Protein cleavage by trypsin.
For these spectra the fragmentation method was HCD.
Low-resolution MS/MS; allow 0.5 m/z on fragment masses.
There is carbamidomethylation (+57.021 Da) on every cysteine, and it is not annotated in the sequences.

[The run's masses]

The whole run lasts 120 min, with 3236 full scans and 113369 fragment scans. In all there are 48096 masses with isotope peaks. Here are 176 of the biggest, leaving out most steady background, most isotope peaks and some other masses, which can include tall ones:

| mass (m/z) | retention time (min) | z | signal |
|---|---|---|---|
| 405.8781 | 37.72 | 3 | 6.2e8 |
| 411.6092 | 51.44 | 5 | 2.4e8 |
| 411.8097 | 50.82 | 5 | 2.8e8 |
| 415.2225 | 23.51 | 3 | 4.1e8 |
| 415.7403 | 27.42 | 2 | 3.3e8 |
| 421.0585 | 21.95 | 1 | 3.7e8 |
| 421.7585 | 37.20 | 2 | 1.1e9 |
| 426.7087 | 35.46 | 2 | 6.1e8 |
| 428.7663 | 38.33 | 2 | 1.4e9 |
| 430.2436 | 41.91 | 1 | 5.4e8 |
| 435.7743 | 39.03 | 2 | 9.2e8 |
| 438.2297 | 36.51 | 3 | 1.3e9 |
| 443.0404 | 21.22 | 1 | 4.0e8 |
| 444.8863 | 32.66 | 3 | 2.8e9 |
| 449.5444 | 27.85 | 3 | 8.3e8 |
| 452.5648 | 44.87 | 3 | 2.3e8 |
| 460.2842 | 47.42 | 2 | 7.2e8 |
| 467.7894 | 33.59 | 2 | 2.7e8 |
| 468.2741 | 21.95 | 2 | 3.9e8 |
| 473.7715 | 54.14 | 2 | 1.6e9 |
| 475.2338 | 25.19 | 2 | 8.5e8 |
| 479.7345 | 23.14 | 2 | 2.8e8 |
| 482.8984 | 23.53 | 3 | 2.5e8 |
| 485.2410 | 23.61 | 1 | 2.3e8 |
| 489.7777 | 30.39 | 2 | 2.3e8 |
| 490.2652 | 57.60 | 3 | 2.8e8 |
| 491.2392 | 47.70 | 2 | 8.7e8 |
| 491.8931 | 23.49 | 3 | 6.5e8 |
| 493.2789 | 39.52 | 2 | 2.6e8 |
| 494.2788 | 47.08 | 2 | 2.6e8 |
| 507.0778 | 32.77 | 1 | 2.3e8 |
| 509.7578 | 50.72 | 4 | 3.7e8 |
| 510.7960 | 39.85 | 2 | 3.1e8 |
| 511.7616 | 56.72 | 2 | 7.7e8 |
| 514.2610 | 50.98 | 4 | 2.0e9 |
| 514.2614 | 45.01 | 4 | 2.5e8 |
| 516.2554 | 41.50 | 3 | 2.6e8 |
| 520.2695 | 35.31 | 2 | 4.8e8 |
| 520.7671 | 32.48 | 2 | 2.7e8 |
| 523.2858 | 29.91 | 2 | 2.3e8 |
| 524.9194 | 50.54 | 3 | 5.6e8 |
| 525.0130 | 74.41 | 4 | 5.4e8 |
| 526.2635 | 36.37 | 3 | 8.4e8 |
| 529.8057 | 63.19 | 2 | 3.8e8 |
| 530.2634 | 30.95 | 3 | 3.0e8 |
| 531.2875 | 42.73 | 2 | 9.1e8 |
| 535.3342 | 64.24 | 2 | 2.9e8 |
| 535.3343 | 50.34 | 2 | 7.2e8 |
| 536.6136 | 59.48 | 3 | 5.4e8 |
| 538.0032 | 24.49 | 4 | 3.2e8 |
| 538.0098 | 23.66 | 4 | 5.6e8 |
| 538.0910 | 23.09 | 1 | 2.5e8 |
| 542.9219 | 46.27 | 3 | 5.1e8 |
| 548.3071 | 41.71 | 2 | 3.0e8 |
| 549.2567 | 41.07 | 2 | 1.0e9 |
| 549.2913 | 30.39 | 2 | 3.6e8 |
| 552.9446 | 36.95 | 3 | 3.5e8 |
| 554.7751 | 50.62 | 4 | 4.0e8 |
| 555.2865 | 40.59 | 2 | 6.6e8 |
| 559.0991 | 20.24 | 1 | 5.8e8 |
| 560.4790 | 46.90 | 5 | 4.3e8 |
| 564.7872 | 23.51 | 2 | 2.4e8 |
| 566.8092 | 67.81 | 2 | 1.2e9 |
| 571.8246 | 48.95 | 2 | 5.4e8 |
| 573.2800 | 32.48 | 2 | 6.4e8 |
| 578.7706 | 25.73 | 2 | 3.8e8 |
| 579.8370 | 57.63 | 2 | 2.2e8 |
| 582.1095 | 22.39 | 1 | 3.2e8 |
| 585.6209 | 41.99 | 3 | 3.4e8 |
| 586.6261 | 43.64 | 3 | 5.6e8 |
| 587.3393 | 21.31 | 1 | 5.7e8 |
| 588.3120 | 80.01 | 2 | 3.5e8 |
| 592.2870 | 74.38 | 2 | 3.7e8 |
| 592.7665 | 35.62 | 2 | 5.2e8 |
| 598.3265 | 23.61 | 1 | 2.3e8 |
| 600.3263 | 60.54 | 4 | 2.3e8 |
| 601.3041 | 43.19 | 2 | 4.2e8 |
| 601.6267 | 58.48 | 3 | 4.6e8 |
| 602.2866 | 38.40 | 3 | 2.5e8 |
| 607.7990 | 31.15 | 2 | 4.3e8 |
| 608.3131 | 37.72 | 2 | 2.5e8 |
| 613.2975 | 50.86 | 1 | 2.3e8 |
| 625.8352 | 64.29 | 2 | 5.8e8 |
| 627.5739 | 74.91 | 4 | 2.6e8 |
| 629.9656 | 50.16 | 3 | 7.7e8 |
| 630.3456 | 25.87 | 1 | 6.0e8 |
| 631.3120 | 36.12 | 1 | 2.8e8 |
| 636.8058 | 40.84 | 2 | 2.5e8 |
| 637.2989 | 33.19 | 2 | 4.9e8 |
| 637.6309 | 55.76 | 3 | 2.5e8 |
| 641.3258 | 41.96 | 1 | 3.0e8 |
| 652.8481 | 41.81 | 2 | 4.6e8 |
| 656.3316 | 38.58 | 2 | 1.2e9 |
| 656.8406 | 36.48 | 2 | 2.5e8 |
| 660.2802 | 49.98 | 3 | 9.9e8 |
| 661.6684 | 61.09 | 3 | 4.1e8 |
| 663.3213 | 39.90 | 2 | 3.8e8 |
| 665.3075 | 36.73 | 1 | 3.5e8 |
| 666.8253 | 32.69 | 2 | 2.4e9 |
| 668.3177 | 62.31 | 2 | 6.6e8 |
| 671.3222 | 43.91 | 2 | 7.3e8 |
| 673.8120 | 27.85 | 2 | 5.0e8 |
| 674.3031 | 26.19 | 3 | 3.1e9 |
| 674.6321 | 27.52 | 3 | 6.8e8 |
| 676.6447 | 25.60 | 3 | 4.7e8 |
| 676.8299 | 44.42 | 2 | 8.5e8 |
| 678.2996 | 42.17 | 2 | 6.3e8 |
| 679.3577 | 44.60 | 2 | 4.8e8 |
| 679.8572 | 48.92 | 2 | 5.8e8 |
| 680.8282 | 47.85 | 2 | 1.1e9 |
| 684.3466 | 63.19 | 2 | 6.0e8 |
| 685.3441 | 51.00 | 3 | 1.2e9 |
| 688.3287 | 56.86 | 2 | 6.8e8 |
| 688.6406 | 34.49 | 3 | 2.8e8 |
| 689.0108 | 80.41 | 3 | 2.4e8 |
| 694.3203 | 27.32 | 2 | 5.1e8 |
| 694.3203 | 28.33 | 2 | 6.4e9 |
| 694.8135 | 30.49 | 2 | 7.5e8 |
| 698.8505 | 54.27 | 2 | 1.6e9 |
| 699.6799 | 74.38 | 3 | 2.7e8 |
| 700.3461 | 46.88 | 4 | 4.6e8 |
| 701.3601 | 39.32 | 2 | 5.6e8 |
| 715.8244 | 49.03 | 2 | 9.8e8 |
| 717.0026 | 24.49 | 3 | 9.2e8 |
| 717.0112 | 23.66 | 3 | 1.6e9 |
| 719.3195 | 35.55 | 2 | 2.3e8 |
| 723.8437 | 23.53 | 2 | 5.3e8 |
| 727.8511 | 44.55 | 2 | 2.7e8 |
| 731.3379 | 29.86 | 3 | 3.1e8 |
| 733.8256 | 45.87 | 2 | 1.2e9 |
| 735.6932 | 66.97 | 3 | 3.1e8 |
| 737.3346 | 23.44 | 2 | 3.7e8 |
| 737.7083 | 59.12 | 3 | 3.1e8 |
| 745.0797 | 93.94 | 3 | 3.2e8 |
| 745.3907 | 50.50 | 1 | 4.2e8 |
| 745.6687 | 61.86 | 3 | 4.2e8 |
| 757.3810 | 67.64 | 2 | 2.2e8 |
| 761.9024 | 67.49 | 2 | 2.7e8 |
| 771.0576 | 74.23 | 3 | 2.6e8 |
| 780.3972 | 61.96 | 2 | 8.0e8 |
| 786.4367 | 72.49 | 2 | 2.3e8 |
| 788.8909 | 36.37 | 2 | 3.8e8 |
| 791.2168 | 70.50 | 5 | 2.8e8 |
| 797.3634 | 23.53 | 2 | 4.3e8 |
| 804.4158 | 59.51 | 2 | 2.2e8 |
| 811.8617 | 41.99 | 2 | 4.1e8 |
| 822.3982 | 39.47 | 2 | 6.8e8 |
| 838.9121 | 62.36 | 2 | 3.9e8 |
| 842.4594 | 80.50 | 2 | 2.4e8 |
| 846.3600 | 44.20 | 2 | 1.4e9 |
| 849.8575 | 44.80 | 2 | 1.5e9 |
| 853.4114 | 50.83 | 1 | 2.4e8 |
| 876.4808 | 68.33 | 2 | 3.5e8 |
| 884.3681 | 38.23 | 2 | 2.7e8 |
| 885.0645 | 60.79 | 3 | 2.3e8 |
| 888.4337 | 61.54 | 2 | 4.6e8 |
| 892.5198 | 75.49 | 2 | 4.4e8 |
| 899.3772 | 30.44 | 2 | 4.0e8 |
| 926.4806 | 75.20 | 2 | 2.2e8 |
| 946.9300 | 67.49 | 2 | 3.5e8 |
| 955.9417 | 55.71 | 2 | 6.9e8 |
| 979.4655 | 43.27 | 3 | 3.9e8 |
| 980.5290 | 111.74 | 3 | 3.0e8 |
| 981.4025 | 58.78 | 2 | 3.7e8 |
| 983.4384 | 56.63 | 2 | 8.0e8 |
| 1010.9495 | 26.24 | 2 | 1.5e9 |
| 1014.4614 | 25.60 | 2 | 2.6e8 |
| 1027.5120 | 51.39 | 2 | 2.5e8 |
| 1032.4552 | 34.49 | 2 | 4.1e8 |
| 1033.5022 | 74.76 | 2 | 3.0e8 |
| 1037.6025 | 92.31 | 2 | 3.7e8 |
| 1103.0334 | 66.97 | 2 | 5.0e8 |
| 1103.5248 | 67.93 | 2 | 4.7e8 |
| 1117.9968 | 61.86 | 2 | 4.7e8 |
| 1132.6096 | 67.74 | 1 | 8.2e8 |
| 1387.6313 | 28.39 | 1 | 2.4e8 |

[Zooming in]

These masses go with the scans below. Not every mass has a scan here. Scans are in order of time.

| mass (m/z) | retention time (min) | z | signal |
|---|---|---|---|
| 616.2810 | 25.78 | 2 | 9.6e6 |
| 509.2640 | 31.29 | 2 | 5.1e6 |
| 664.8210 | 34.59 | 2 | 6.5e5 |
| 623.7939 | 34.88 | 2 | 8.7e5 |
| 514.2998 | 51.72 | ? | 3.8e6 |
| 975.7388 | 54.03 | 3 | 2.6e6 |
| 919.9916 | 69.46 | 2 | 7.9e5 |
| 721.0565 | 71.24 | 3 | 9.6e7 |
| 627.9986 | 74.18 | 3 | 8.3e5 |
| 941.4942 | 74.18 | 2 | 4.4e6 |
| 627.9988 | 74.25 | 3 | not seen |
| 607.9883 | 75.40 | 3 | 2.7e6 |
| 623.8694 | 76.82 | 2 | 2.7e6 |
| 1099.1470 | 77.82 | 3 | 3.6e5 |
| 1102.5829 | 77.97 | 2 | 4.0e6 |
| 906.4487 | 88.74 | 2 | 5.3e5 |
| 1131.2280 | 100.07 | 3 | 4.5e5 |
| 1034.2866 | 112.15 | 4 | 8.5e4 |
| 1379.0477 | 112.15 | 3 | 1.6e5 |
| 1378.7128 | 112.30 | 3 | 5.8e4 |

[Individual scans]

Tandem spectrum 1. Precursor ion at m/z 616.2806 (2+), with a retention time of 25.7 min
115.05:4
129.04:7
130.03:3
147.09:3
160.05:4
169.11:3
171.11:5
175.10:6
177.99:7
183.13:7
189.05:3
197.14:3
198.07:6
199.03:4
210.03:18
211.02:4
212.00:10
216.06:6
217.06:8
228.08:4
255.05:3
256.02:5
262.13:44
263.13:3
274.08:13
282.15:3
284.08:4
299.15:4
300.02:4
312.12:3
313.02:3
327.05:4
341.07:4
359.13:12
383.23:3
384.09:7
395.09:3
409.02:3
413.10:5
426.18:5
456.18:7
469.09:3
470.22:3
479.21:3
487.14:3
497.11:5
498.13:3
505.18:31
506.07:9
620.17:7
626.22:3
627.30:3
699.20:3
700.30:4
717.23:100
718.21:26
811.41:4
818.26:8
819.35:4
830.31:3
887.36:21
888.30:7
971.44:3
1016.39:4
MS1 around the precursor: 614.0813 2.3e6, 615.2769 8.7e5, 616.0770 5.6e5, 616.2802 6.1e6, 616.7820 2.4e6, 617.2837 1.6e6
Potential peptides:
1. GASEGLPDGADSR, 99%
What each peak is: 175.10: y(1) +R | 262.13: y(2) +S | 505.18: y(5) +GAD | 620.17: y(6) +D | 717.23: y(7) +P | 830.31: y(8) +L | 887.36: y(9) +G | 1016.39: y(10) +E | 129.04: b(2) +GA | 216.06: b(3) +S | 700.30: y(7)-NH3 | 198.07: b(3)-H2O | 327.05: b(4)-H2O | 384.09: b(5)-H2O | 497.11: b(6)-H2O | 359.13: y(3)-H2O or y(7)^2 | 506.07: y(5)+i | 718.21: y(7)+i | 888.30: y(9)+i

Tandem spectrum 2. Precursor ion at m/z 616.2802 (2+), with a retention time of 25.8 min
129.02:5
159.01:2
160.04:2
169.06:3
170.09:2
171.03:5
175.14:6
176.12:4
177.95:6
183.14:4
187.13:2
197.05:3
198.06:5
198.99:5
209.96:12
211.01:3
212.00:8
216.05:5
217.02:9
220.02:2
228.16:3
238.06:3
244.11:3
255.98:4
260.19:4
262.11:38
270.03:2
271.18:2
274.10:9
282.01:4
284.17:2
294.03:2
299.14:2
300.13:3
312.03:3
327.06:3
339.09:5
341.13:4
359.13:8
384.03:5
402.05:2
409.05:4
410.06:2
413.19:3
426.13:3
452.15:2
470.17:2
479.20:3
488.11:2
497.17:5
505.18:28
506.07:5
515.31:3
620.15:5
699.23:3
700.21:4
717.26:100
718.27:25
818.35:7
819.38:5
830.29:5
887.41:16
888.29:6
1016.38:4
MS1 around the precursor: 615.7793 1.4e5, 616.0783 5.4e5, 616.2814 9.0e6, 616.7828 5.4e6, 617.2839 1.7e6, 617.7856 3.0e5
Same precursor as scan 1 and at about the same time. Recurring here: scan 1's y(1), y(2), y(5), y(6), y(7), y(8), y(9) and y(10).
Potential peptides:
1. GASEGLPDGADSR, 99%
What each peak is: 175.14: y(1) +R | 262.11: y(2) +S | 505.18: y(5) +GAD | 620.15: y(6) +D | 717.26: y(7) +P | 830.29: y(8) +L | 887.41: y(9) +G | 1016.38: y(10) +E | 129.02: b(2) +GA | 216.05: b(3) +S | 402.05: b(5) +EG | 515.31: b(6) +L | 244.11: y(2)-H2O | 700.21: y(7)-NH3 | 198.06: b(3)-H2O | 327.06: b(4)-H2O | 384.03: b(5)-H2O | 497.17: b(6)-H2O | 506.07: y(5)+i | 718.27: y(7)+i | 888.29: y(9)+i

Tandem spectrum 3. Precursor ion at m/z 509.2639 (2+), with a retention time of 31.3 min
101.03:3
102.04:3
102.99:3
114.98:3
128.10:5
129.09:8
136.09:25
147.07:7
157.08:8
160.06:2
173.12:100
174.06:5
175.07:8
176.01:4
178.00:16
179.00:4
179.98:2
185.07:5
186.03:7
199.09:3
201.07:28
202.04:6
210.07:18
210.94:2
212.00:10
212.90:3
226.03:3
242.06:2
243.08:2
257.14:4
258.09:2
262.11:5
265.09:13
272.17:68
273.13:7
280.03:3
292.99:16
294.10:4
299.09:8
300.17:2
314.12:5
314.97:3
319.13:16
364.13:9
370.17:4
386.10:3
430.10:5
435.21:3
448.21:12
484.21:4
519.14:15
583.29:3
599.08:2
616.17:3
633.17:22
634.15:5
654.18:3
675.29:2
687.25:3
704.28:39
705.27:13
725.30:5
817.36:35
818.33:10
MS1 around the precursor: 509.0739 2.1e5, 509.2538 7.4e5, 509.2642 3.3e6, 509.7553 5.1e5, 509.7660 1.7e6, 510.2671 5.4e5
Potential peptides:
1. SLLANAEGDK, 99%
What each peak is: 147.07: y(1) +K | 262.11: y(2) +D | 319.13: y(3) +G | 448.21: y(4) +E | 519.14: y(5) +A | 633.17: y(6) +N | 704.28: y(7) +A | 817.36: y(8) +L | 201.07: b(2) +SL | 314.12: b(3) +L | 129.09: y(1)-H2O | 687.25: y(7)-NH3 | 173.12: a(2) | 634.15: y(6)+i | 705.27: y(7)+i | 818.33: y(8)+i

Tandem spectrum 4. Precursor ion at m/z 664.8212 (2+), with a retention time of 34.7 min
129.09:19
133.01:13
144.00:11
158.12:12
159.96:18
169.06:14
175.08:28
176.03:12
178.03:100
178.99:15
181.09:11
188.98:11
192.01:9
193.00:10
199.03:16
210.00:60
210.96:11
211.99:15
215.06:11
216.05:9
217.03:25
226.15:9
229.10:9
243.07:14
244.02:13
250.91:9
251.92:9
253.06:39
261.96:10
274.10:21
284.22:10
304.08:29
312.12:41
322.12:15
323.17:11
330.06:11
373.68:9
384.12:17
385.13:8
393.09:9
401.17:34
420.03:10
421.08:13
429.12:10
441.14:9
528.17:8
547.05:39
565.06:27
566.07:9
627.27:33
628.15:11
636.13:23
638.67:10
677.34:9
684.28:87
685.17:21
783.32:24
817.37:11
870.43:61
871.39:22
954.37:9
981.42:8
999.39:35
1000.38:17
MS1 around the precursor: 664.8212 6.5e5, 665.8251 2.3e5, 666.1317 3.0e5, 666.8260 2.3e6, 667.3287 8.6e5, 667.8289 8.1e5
Potential peptides:
1. DTLESVGPEPER, 99%
What each peak is: 175.08: y(1) +R | 304.08: y(2) +E | 401.17: y(3) +P | 627.27: y(5) +PE | 684.28: y(6) +G | 783.32: y(7) +V | 870.43: y(8) +S | 999.39: y(9) +E | 217.03: b(2) +DT | 330.06: b(3) +L | 384.12: y(3)-NH3 | 981.42: y(9)-H2O | 199.03: b(2)-H2O | 312.12: b(3)-H2O | 441.14: b(4)-H2O | 528.17: b(5)-H2O | 188.98: a(2) | 628.15: y(5)+i | 685.17: y(6)+i | 871.39: y(8)+i | 1000.38: y(9)+i

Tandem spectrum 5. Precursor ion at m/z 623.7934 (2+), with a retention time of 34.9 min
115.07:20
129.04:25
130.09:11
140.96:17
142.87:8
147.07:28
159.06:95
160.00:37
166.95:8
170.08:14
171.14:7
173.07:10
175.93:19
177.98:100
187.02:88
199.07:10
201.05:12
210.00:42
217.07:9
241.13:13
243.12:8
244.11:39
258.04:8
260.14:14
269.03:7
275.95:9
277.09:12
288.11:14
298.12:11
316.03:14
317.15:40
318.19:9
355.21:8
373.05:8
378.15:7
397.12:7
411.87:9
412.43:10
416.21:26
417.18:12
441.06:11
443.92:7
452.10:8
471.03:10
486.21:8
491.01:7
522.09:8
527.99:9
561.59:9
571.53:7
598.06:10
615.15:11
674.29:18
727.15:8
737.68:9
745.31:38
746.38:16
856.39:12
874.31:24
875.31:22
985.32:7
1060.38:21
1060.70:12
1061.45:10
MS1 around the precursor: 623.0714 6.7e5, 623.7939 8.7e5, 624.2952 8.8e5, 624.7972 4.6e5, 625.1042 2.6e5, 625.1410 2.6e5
Potential peptides:
1. DAGEEAEEVGLK, 99%
What each peak is: 147.07: y(1) +K | 260.14: y(2) +L | 317.15: y(3) +G | 416.21: y(4) +V | 674.29: y(6) +EE | 745.31: y(7) +A | 874.31: y(8) +E | 1060.38: y(10) +GE | 187.02: b(2) +DA | 244.11: b(3) +G | 373.05: b(4) +E | 129.04: y(1)-H2O | 243.12: y(2)-NH3 | 856.39: y(8)-H2O | 985.32: y(9)-H2O | 159.06: a(2) | 746.38: y(7)+i

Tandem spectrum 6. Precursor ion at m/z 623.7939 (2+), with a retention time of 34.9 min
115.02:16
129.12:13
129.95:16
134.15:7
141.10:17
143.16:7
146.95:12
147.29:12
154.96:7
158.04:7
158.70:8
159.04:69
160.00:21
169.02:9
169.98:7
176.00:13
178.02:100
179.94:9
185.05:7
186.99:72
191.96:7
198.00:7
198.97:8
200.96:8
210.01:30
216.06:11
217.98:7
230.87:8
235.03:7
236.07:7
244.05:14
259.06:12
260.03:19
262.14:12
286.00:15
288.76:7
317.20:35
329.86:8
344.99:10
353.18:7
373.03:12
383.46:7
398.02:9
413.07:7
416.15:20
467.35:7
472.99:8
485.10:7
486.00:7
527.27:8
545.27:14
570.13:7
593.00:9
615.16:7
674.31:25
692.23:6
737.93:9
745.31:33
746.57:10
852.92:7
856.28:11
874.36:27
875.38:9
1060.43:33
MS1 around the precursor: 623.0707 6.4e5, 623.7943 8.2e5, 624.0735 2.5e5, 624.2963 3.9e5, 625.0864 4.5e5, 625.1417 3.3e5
Same precursor as scan 5 and at about the same time. Shared peaks include scan 5's y(1), y(2), y(3), y(4), y(6), y(7), y(8) and y(10).
Potential peptides:
1. DAGEEAEEVGLK, 99%
What each peak is: 146.95: y(1) +K | 260.03: y(2) +L | 317.20: y(3) +G | 416.15: y(4) +V | 545.27: y(5) +E | 674.31: y(6) +E | 745.31: y(7) +A | 874.36: y(8) +E | 1060.43: y(10) +GE | 186.99: b(2) +DA | 244.05: b(3) +G | 373.03: b(4) +E | 129.95: y(1)-NH3 | 527.27: y(5)-H2O | 856.28: y(8)-H2O | 169.02: b(2)-H2O | 485.10: b(5)-NH3 | 159.04: a(2) | 216.06: a(3) | 344.99: a(4) | 875.38: y(8)+i

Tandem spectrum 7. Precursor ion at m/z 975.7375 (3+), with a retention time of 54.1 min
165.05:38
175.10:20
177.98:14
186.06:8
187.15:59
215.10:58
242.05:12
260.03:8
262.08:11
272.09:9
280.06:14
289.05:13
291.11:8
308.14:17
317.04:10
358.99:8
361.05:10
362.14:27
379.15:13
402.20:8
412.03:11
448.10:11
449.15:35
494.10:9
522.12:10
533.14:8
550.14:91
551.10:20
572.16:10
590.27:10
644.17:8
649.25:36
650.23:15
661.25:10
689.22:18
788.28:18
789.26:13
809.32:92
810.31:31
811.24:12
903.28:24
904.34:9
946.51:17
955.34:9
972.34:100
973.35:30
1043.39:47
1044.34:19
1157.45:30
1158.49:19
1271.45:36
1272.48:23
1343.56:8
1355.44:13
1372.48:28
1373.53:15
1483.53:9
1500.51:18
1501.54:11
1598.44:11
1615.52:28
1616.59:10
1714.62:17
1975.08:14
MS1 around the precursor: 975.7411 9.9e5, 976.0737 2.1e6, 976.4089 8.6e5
Potential peptides:
1. DVFCPGSSTCVVDQTNNAYCVTCNR via the M+1 peak, 35%
2. DVFCPGSSTCVVDQTNN(+0.98)AYCVTCNR, 20%
3. DVFCPGSSTCVVDQTN(+0.98)NAYCVTCNR, 15%
4. DVFCPGSSTCVVDQ(+0.98)TNNAYCVTCNR, 10%
What each peak is, taking the likeliest candidate: 175.10: y(1) +R | 289.05: y(2) +N | 449.15: y(3) +C | 550.14: y(4) +T | 649.25: y(5) +V | 809.32: y(6) +C | 972.34: y(7) +Y | 1043.39: y(8) +A | 1157.45: y(9) +N | 1271.45: y(10) +N | 1372.48: y(11) +T | 1500.51: y(12) +Q | 1615.52: y(13) +D | 1714.62: y(14) +V | 215.10: b(2) +DV | 362.14: b(3) +F | 522.12: b(4) +C | 272.09: y(2)-NH3 | 533.14: y(4)-NH3 | 955.34: y(7)-NH3 | 1483.53: y(12)-NH3 | 187.15: a(2) | 1355.44: y(23)^2 or y(11)-NH3 | 551.10: y(4)+i | 650.23: y(5)+i | 810.31: y(6)+i | 973.35: y(7)+i | 1044.34: y(8)+i | 1158.49: y(9)+i | 1272.48: y(10)+i | 1373.53: y(11)+i | 1501.54: y(12)+i | 1616.59: y(13)+i

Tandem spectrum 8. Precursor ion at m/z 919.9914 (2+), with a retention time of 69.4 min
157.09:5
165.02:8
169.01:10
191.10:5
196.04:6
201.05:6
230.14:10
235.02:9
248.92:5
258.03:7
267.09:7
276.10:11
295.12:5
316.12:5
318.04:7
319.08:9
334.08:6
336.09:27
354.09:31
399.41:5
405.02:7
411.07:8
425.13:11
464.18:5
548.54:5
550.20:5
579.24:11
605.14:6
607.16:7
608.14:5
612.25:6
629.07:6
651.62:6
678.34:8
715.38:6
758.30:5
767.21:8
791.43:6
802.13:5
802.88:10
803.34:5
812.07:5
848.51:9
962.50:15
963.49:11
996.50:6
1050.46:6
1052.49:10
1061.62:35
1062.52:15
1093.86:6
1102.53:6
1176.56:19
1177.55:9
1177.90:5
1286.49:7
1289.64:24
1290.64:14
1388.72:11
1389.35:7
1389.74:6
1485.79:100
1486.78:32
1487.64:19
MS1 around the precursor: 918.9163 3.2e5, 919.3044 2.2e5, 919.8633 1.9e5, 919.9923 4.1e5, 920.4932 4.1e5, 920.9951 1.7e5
Potential peptides:
1. SEHPVIDVNGIVVFGTR, 99%
What each peak is: 276.10: y(2) +TR | 579.24: y(5) +VFG | 678.34: y(6) +V | 791.43: y(7) +I | 848.51: y(8) +G | 425.13: y(8)^2 | 962.50: y(9) +N | 1061.62: y(10) +V | 1176.56: y(11) +D | 1289.64: y(12) +I | 1388.72: y(13) +V | 1485.79: y(14) +P | 812.07: y(15)^2 +H | 354.09: b(3) +SEH | 550.20: b(5) +PV | 157.09: y(1)-H2O | 258.03: y(2)-H2O | 316.12: y(3)-NH3 | 802.88: y(15)-H2O^2 | 336.09: b(3)-H2O | 963.49: y(9)+i | 1062.52: y(10)+i | 1177.55: y(11)+i | 1290.64: y(12)+i | 1486.78: y(14)+i

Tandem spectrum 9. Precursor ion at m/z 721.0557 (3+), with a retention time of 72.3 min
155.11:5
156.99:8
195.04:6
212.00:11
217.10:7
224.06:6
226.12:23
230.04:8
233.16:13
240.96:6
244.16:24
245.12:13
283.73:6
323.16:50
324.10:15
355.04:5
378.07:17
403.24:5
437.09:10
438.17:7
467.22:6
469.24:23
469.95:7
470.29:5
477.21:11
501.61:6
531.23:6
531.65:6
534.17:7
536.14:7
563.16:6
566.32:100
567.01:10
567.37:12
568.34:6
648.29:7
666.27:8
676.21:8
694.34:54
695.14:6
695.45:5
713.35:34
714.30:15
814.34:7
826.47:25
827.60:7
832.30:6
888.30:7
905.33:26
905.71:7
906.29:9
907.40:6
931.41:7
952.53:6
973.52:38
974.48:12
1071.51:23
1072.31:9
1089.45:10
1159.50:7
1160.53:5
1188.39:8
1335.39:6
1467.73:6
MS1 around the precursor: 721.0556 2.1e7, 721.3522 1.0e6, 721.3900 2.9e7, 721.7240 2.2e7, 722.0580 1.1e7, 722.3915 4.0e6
Potential peptides:
1. CPPPELPGGPSVFIFPPKPK, 99%
What each peak is: 244.16: y(2) +PK | 469.24: y(4) +PK | 566.32: y(5) +P | 283.73: y(5)^2 | 713.35: y(6) +F | 826.47: y(7) +I | 973.52: y(8) +F | 1159.50: y(10) +SV | 1467.73: y(14) | 952.53: y(18)^2 | 355.04: b(3) +CPP | 694.34: b(6) +PEL | 905.33: b(9) +PGG | 501.61: b(10)^2 +P | 1089.45: b(11) +S | 1188.39: b(12) +V | 226.12: y(2)-H2O | 648.29: y(12)-H2O^2 | 563.16: b(5)-H2O | 676.21: b(6)-H2O | 1071.51: b(11)-H2O | 230.04: a(2) | 666.27: a(6) | 714.30: y(6)+i | 827.60: y(7)+i | 974.48: y(8)+i | 1160.53: y(10)+i

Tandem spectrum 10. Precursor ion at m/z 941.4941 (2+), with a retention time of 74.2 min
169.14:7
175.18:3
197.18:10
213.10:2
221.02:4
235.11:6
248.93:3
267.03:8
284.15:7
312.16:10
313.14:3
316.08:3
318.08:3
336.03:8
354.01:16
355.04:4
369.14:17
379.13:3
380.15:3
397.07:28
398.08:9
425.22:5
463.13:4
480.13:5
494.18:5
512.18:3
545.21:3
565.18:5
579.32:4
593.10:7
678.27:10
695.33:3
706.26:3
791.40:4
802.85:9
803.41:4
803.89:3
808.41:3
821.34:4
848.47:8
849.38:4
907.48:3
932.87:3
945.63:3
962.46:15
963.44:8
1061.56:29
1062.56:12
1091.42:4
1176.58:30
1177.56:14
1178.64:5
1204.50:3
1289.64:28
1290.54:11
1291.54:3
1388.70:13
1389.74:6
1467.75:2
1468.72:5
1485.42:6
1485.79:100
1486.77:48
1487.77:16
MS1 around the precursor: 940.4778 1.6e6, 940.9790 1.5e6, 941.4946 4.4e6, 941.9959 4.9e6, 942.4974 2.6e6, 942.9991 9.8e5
Against scan 8, the neutral mass is about 43.01 Da heavier. Shared peaks include that scan's y(7), y(8), y(9), y(10), y(11), y(12), y(13) and y(14). Shifted by that mass: that scan's b(3) to 397.07, b(5) to 593.10.
Potential peptides:
1. (+43.01)-SEHPVIDVNGIVVFGTR, 85%
What each peak is: 175.18: y(1) +R | 480.13: y(4) +FGT | 579.32: y(5) +V | 678.27: y(6) +V | 791.40: y(7) +I | 848.47: y(8) +G | 962.46: y(9) +N | 1061.56: y(10) +V | 1176.58: y(11) +D | 1289.64: y(12) +I | 1388.70: y(13) +V | 1485.79: y(14) +P | 397.07: b(3) +(+43.01)-SEH | 494.18: b(4) +P | 593.10: b(5) +V | 706.26: b(6) +I | 821.34: b(7) +D | 1091.42: b(10) +VNG | 1204.50: b(11) +I | 316.08: y(3)-NH3 | 463.13: y(4)-NH3 | 1467.75: y(14)-H2O | 1468.72: y(14)-NH3 | 802.85: y(15)-H2O^2 | 379.13: b(3)-H2O | 369.14: a(3) | 565.18: a(5) | 398.08: b(3)+i | 849.38: y(8)+i | 963.44: y(9)+i | 1062.56: y(10)+i | 1177.56: y(11)+i | 1290.54: y(12)+i | 1389.74: y(13)+i | 1486.77: y(14)+i

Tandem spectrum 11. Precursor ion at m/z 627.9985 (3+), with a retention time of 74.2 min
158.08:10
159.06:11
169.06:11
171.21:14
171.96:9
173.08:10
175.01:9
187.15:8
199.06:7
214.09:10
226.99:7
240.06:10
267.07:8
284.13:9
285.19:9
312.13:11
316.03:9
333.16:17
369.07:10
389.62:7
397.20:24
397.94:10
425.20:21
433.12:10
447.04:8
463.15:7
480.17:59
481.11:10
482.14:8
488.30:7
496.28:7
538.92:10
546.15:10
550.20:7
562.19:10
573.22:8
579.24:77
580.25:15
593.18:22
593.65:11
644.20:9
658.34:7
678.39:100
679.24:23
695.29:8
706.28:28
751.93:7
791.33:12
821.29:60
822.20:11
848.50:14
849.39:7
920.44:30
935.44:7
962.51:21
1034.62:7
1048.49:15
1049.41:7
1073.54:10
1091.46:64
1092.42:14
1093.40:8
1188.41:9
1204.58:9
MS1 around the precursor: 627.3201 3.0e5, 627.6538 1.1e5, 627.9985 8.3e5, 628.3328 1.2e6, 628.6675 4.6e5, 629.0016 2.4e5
Same neutral mass as scan 10, in a different charge state and at about the same time. The peaks in common include that scan's b(11), y(1), y(4), y(5), y(6), y(7), y(8) and y(9).
Potential peptides:
1. (+43.01)-SEHPVIDVNGIVVFGTR, 65%
What each peak is: 175.01: y(1) +R | 333.16: y(3) +GT | 480.17: y(4) +F | 579.24: y(5) +V | 678.39: y(6) +V | 791.33: y(7) +I | 848.50: y(8) +G | 425.20: y(8)^2 | 962.51: y(9) +N | 695.29: y(13)^2 | 397.20: b(3) +(+43.01)-SEH | 199.06: b(3)^2 | 593.18: b(5) +PV | 706.28: b(6) +I | 821.29: b(7) +D | 920.44: b(8) +V | 1034.62: b(9) +N | 1091.46: b(10) +G | 546.15: b(10)^2 | 1204.58: b(11) +I | 158.08: y(1)-NH3 | 463.15: y(4)-NH3 | 369.07: a(3) | 481.11: y(4)+i | 580.25: y(5)+i | 679.24: y(6)+i | 822.20: b(7)+i | 849.39: y(8)+i | 1092.42: b(10)+i

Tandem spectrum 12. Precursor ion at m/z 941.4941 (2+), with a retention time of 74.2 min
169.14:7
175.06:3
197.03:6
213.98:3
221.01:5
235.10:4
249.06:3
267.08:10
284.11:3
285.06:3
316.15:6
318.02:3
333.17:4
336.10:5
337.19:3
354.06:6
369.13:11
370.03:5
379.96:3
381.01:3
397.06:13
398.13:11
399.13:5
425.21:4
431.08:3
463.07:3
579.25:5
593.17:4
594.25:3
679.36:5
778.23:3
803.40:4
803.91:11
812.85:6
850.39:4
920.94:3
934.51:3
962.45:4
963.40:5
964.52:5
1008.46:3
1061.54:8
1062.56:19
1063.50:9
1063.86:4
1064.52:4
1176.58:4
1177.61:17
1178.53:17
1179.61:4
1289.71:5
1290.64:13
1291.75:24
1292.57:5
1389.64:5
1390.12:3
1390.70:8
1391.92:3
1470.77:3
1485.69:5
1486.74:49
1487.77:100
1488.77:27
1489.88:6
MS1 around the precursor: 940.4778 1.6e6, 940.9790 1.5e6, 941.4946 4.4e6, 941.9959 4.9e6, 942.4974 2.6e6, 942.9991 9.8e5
Potential peptides:
1. (+43.01)-SEHPVIDVNGIVVFGTR, 35%
What each peak is: 175.06: y(1) +R | 333.17: y(3) +GT | 579.25: y(5) +VF | 962.45: y(9) | 1061.54: y(10) +V | 1289.71: y(12) +ID | 1485.69: y(14) +PV | 397.06: b(3) +(+43.01)-SEH | 593.17: b(5) +PV | 803.91: b(15)^2 | 316.15: y(3)-NH3 | 463.07: y(4)-NH3 | 803.40: b(7)-H2O | 369.13: a(3)

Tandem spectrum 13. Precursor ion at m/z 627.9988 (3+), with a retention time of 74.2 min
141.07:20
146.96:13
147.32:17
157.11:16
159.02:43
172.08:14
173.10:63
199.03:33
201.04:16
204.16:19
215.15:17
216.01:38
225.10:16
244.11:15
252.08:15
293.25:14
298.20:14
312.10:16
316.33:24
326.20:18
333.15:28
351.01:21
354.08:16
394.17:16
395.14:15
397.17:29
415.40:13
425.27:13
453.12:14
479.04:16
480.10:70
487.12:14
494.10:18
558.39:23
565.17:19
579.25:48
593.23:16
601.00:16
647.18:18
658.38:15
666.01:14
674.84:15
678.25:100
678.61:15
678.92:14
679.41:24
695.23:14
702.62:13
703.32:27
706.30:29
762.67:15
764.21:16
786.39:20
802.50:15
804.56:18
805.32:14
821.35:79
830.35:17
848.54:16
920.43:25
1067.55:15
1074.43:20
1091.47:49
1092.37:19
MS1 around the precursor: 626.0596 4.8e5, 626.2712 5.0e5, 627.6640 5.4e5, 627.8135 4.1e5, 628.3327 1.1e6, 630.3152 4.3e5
Same neutral mass as scan 10, in a different charge state and at about the same time. Recurring here: that scan's b(5), b(6), b(7), b(10), y(4), y(5), y(6) and y(8).
Potential peptides:
1. (+43.01)-SEHPVIDVNGIVVFGTR, 70%
What each peak is: 333.15: y(3) +GTR | 480.10: y(4) +F | 579.25: y(5) +V | 678.25: y(6) +V | 848.54: y(8) +GI | 397.17: b(3) +(+43.01)-SEH | 199.03: b(3)^2 | 494.10: b(4) +P | 593.23: b(5) +V | 706.30: b(6) +I | 821.35: b(7) +D | 920.43: b(8) +V | 1091.47: b(10) +NG | 157.11: y(1)-H2O | 1092.37: b(10)+i

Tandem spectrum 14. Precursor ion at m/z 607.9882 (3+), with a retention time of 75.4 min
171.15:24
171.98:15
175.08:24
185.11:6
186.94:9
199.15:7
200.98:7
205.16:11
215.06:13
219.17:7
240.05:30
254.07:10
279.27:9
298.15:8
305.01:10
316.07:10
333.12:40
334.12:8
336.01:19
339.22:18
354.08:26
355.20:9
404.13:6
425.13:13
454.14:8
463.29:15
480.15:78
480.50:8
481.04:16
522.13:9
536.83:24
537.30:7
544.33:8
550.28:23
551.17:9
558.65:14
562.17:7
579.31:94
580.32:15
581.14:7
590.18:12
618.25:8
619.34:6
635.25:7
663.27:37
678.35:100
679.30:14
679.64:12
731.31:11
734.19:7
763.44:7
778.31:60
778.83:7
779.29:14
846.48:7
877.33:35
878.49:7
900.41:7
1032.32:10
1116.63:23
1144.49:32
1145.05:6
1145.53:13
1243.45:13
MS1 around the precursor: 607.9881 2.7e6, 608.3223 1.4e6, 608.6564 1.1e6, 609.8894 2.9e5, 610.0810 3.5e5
Compared with scan 8, this peptide measures about 17.03 Da lighter. Shared peaks include scan 8's b(3), b(5), y(5), y(6) and y(8)^2.
Potential peptides:
1. SEHPVIDVN(-17.03)GIVVFGTR, 85%
What each peak is: 175.08: y(1) +R | 333.12: y(3) +GT | 480.15: y(4) +F | 579.31: y(5) +V | 678.35: y(6) +V | 425.13: y(8)^2 +GI | 354.08: b(3) +SEH | 550.28: b(5) +PV | 663.27: b(6) +I | 778.31: b(7) +D | 877.33: b(8) +V | 1144.49: b(11) +N(-17.03)GI | 1243.45: b(12) +V | 316.07: y(3)-NH3 | 562.17: y(5)-NH3 | 199.15: b(2)-H2O | 336.01: b(3)-H2O | 635.25: a(6) | 355.20: b(3)+i | 551.17: b(5)+i | 679.30: y(6)+i | 878.49: b(8)+i

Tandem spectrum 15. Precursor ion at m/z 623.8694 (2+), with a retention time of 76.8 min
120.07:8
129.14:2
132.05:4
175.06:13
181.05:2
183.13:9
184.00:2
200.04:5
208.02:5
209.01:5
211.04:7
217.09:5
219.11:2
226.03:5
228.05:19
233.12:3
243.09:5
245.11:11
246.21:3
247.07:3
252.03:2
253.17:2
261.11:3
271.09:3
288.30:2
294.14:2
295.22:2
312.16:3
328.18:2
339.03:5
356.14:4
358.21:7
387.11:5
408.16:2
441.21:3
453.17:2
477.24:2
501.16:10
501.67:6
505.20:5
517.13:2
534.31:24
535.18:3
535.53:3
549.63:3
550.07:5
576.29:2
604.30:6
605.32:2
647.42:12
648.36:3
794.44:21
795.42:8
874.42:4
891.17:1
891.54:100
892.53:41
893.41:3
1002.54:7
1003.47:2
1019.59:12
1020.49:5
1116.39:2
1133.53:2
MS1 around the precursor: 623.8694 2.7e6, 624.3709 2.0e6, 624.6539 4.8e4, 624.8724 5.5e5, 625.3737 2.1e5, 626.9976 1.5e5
Potential peptides:
1. LNQPFIFVLR, 80%
2. LNQPFLFVLR, 15%
What each peak is, taking the likeliest candidate: 175.06: y(1) +R | 288.30: y(2) +L | 387.11: y(3) +V | 534.31: y(4) +F | 647.42: y(5) +I | 794.44: y(6) +F | 891.54: y(7) +P | 1019.59: y(8) +Q | 1133.53: y(9) +N | 228.05: b(2) +LN | 356.14: b(3) +Q | 271.09: y(2)-NH3 | 874.42: y(7)-NH3 | 1002.54: y(8)-NH3 | 211.04: b(2)-NH3 | 200.04: a(2) | 328.18: a(3) | 120.07: Imm-F | 535.18: y(4)+i | 648.36: y(5)+i | 795.42: y(6)+i | 892.53: y(7)+i | 1003.47: y(8)-NH3+i | 1020.49: y(8)+i

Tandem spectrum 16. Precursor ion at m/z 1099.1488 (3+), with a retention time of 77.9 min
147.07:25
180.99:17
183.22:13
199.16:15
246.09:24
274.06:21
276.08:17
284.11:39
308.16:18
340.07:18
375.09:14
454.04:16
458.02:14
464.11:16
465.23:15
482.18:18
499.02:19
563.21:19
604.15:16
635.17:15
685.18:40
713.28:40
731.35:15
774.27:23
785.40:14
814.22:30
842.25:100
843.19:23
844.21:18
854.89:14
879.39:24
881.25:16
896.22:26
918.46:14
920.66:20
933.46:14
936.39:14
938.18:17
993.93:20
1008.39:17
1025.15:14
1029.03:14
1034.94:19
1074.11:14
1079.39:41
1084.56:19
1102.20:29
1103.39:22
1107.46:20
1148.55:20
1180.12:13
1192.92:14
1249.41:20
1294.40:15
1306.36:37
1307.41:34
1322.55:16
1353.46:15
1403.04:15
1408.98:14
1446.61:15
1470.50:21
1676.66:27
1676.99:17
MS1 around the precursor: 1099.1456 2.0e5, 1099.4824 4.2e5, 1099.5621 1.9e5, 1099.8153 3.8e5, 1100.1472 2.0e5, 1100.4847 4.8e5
Potential peptides:
1. CACSN(-17.03)HEPYFGYAGAFKCLAEGSGDVAFVK, 60%
What each peak is: 147.07: y(1) +K | 246.09: y(2) +V | 464.11: y(4) +AF | 563.21: y(5) +V | 879.39: y(9) | 1008.39: y(10) +E | 1079.39: y(11) +A | 1408.98: y(26)^2 | 713.28: b(6) | 842.25: b(7) +E | 1102.20: b(9) +PY | 1249.41: b(10) +F | 1306.36: b(11) +G | 685.18: a(6) | 814.22: a(7) or y(15)^2 | 843.19: b(7)+i | 1103.39: b(9)+i | 1307.41: b(11)+i

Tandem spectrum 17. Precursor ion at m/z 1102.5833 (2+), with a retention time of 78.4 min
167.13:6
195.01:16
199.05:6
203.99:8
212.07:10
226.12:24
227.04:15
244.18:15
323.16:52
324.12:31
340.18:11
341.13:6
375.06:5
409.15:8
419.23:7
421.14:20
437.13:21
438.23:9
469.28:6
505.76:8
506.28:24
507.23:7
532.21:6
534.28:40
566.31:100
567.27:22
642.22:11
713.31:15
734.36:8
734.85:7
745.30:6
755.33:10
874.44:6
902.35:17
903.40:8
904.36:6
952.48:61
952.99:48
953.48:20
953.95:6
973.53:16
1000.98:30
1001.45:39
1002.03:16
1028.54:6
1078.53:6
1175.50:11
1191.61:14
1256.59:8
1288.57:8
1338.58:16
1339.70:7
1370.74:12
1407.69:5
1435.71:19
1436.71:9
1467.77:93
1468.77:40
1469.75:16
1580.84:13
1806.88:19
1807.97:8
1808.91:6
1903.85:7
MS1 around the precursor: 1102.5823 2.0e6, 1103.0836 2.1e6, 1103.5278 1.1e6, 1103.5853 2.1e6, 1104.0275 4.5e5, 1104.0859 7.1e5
Relative to scan 9, this peptide measures about 43.01 Da heavier. Shared peaks include that scan's y(2), y(4), y(5), y(6), y(8), y(14) and y(18)^2.
Potential peptides:
1. (+43.01)-CPPPELPGGPSVFIFPPKPK, 90%
What each peak is: 244.18: y(2) +PK | 469.28: y(4) +PK | 566.31: y(5) +P | 713.31: y(6) +F | 973.53: y(8) +FI | 1256.59: y(11) +PSV | 1370.74: y(13) +GG | 1467.77: y(14) +P | 734.36: y(14)^2 | 1580.84: y(15) +L | 1806.88: y(17) +PE | 1903.85: y(18) +P | 952.48: y(18)^2 | 1001.45: y(19)^2 +P | 203.99: b(1) +(+43.01)-C | 226.12: y(2)-H2O | 874.44: b(8)-NH3 | 1028.54: b(10)-NH3 | 567.27: y(5)+i | 1468.77: y(14)+i | 1807.97: y(17)+i

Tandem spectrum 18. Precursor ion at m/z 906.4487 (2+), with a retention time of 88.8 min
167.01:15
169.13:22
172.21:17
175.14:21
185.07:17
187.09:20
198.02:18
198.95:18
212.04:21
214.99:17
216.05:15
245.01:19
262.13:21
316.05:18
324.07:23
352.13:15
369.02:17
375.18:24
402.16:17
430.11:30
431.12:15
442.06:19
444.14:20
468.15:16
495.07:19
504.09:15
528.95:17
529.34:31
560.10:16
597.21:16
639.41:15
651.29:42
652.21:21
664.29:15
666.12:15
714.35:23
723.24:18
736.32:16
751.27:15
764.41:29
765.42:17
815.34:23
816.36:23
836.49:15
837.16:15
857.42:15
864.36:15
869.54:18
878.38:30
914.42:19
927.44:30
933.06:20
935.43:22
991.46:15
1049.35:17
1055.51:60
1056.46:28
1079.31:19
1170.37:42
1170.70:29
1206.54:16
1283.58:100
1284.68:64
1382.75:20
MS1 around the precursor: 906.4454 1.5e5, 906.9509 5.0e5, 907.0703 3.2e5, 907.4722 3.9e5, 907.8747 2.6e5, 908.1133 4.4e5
Potential peptides:
1. (+43.01)-GNTNVLDQYIFELSR, 85%
What each peak is: 175.14: y(1) +R | 262.13: y(2) +S | 375.18: y(3) +L | 504.09: y(4) +E | 651.29: y(5) +F | 764.41: y(6) +I | 927.44: y(7) +Y | 1055.51: y(8) +Q | 1170.37: y(9) +D | 1283.58: y(10) +L | 1382.75: y(11) +V | 214.99: b(2) +(+43.01)-GN | 316.05: b(3) +T | 430.11: b(4) +N | 529.34: b(5) +V | 198.02: b(2)-NH3 | 187.09: a(2) | 402.16: a(4) | 857.42: a(8) | 652.21: y(5)+i | 765.42: y(6)+i | 1056.46: y(8)+i | 1284.68: y(10)+i

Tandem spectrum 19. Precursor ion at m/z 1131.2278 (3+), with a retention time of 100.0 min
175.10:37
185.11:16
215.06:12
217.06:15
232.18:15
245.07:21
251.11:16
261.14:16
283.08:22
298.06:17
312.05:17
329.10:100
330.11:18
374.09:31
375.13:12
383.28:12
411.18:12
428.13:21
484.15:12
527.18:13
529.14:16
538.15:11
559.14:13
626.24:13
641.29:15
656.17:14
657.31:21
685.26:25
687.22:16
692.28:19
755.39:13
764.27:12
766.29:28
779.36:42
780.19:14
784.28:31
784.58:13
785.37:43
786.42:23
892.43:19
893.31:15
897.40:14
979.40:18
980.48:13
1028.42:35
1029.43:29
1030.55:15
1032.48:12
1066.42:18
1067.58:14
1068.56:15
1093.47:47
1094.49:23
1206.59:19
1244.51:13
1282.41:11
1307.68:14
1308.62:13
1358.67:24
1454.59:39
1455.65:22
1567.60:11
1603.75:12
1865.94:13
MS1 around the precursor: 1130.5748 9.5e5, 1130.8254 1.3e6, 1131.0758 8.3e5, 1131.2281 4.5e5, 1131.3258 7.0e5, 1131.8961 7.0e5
Potential peptides:
1. GSQYCVSCSAVNTLPSIIFTINSISYTVPGR, 99%
What each peak is: 175.10: y(1) +R | 232.18: y(2) +G | 329.10: y(3) +P | 428.13: y(4) +V | 529.14: y(5) +T | 692.28: y(6) +Y | 779.36: y(7) +S | 892.43: y(8) +I | 979.40: y(9) +S | 1093.47: y(10) +N | 1206.59: y(11) +I | 1307.68: y(12) +T | 1454.59: y(13) +F | 784.28: y(14)^2 +I | 657.31: b(12)^2 | 312.05: y(3)-NH3 | 411.18: y(4)-NH3 | 245.07: a(3) | 215.06: y(2)-NH3 or y(4)^2 | 764.27: b(7)-H2O or b(14)^2 | 780.19: y(7)+i | 980.48: y(9)+i | 1094.49: y(10)+i | 1308.62: y(12)+i | 1455.65: y(13)+i

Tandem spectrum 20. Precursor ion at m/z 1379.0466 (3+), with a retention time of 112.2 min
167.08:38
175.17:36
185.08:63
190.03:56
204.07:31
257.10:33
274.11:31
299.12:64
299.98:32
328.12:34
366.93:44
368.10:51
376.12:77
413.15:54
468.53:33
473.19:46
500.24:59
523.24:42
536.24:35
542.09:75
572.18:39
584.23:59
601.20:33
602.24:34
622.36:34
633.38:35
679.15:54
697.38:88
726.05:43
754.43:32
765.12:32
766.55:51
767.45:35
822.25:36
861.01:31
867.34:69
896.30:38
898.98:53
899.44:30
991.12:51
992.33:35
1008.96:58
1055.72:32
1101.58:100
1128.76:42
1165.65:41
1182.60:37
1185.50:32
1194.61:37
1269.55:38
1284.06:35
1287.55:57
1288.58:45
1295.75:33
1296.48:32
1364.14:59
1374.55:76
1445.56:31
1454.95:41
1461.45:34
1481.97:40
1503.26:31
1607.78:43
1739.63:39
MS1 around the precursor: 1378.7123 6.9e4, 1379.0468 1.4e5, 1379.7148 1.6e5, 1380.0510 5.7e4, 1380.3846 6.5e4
Potential peptides:
1. TPSVAQIGISVELLDSLAQQTPVGNAAVSSVDSFTQFTQK via the M+1 peak, 80%
2. TPSVAQIGISVELLDSLAQQTPVGN(+0.98)AAVSSVDSFTQFTQK, 10%
What each peak is, taking the likeliest candidate: 376.12: y(3) +TQK | 523.24: y(4) +F | 899.44: y(7) +FTQ | 1101.58: y(9) +DS | 1287.55: y(11) +SV | 1374.55: y(12) +S | 1364.14: y(26)^2 | 584.23: b(6) | 697.38: b(7) +I | 754.43: b(8) +G | 867.34: b(9) +I | 1182.60: b(12) +SVE | 1295.75: b(26)^2 | 257.10: y(2)-H2O | 1288.58: y(11)+i

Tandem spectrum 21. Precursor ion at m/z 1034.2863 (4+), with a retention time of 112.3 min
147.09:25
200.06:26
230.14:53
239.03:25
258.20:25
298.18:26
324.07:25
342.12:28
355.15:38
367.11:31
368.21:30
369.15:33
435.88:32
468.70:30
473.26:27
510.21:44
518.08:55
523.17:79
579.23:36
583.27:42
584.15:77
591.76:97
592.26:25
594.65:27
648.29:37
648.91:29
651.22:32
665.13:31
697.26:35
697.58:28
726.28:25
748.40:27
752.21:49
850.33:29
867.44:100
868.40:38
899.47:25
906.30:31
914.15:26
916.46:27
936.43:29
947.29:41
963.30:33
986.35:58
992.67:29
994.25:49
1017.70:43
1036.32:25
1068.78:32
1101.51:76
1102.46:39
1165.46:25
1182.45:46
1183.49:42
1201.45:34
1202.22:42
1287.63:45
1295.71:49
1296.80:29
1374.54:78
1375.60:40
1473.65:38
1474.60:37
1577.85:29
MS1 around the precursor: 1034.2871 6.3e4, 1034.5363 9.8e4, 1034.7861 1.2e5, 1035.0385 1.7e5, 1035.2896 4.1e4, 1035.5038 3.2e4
Potential peptides:
1. TPSVAQIGISVELLDSLAQQTPVGNAAVSSVDSFTQFTQK, 90%
What each peak is: 147.09: y(1) +K | 523.17: y(4) +FTQ | 651.22: y(5) +Q | 752.21: y(6) +T | 899.47: y(7) +F | 986.35: y(8) +S | 1101.51: y(9) +D | 1287.63: y(11) +SV | 1374.54: y(12) +S | 1473.65: y(13) +V | 584.15: b(6) | 697.26: b(7) +I | 867.44: b(9) +GI | 1182.45: b(12) +SVE | 367.11: b(4)-H2O | 850.33: b(9)-NH3 | 936.43: b(10)-H2O | 1036.32: b(11)-NH3 | 726.28: a(8) | 258.20: a(3) or y(2)-NH3 | 1165.46: b(12)-NH3 or b(23)-H2O^2 | 1295.71: b(13) or b(26)^2 | 868.40: b(9)+i | 1102.46: y(9)+i | 1183.49: b(12)+i | 1375.60: y(12)+i | 1474.60: y(13)+i

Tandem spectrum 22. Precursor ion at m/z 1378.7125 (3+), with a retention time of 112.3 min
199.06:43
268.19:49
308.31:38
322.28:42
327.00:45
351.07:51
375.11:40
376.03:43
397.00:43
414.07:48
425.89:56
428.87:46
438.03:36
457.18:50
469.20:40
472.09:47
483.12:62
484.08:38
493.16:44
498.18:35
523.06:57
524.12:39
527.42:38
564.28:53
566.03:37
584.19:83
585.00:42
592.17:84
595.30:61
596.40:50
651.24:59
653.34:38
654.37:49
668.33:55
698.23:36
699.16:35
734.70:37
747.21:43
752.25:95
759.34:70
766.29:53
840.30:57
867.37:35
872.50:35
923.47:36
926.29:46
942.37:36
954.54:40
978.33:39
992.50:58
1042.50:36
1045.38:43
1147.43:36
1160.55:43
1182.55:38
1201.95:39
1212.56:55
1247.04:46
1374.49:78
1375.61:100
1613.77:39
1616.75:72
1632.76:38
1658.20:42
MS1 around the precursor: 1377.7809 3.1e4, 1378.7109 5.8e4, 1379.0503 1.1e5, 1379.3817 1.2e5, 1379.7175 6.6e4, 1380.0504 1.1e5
The same neutral mass as scan 21, at another charge and at about the same time. Recurring here: scan 21's b(6), b(9), b(12), y(4), y(5), y(6) and y(12).
Potential peptides:
1. TPSVAQIGISVELLDSLAQQTPVGNAAVSSVDSFTQFTQK, 90%
What each peak is: 376.03: y(3) +TQK | 523.06: y(4) +F | 651.24: y(5) +Q | 752.25: y(6) +T | 1374.49: y(12) | 1042.50: y(20)^2 | 199.06: b(2) +TP | 584.19: b(6) | 867.37: b(9) +IGI | 954.54: b(10) +S | 1182.55: b(12) +VE | 585.00: b(6)+i

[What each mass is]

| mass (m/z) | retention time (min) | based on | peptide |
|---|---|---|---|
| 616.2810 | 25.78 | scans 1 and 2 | GASEGLPDGADSR |
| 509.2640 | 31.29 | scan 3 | SLLANAEGDK |
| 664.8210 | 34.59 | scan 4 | DTLESVGPEPER |
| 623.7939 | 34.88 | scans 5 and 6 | DAGEEAEEVGLK |
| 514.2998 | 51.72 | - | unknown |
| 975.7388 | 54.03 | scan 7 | DVFCPGSSTCVVDQTNNAYCVTCNR via the M+1 peak (modification uncertain) |
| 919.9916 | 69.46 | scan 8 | SEHPVIDVNGIVVFGTR |
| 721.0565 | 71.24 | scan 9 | CPPPELPGGPSVFIFPPKPK |
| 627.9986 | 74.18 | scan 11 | (+43.01)-SEHPVIDVNGIVVFGTR (uncertain) |
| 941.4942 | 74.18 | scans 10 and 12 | (+43.01)-SEHPVIDVNGIVVFGTR |
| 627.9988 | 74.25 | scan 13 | (+43.01)-SEHPVIDVNGIVVFGTR (uncertain) |
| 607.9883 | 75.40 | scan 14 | SEHPVIDVN(-17.03)GIVVFGTR |
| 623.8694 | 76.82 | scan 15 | LNQPFIFVLR (I or L uncertain) |
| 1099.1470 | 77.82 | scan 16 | CACSN(-17.03)HEPYFGYAGAFKCLAEGSGDVAFVK (uncertain) |
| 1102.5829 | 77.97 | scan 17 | (+43.01)-CPPPELPGGPSVFIFPPKPK |
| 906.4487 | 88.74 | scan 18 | (+43.01)-GNTNVLDQYIFELSR |
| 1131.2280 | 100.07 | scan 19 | GSQYCVSCSAVNTLPSIIFTINSISYTVPGR |
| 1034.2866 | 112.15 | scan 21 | TPSVAQIGISVELLDSLAQQTPVGNAAVSSVDSFTQFTQK |
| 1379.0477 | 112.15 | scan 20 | TPSVAQIGISVELLDSLAQQTPVGNAAVSSVDSFTQFTQK via the M+1 peak (uncertain) |
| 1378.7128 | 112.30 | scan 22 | TPSVAQIGISVELLDSLAQQTPVGNAAVSSVDSFTQFTQK |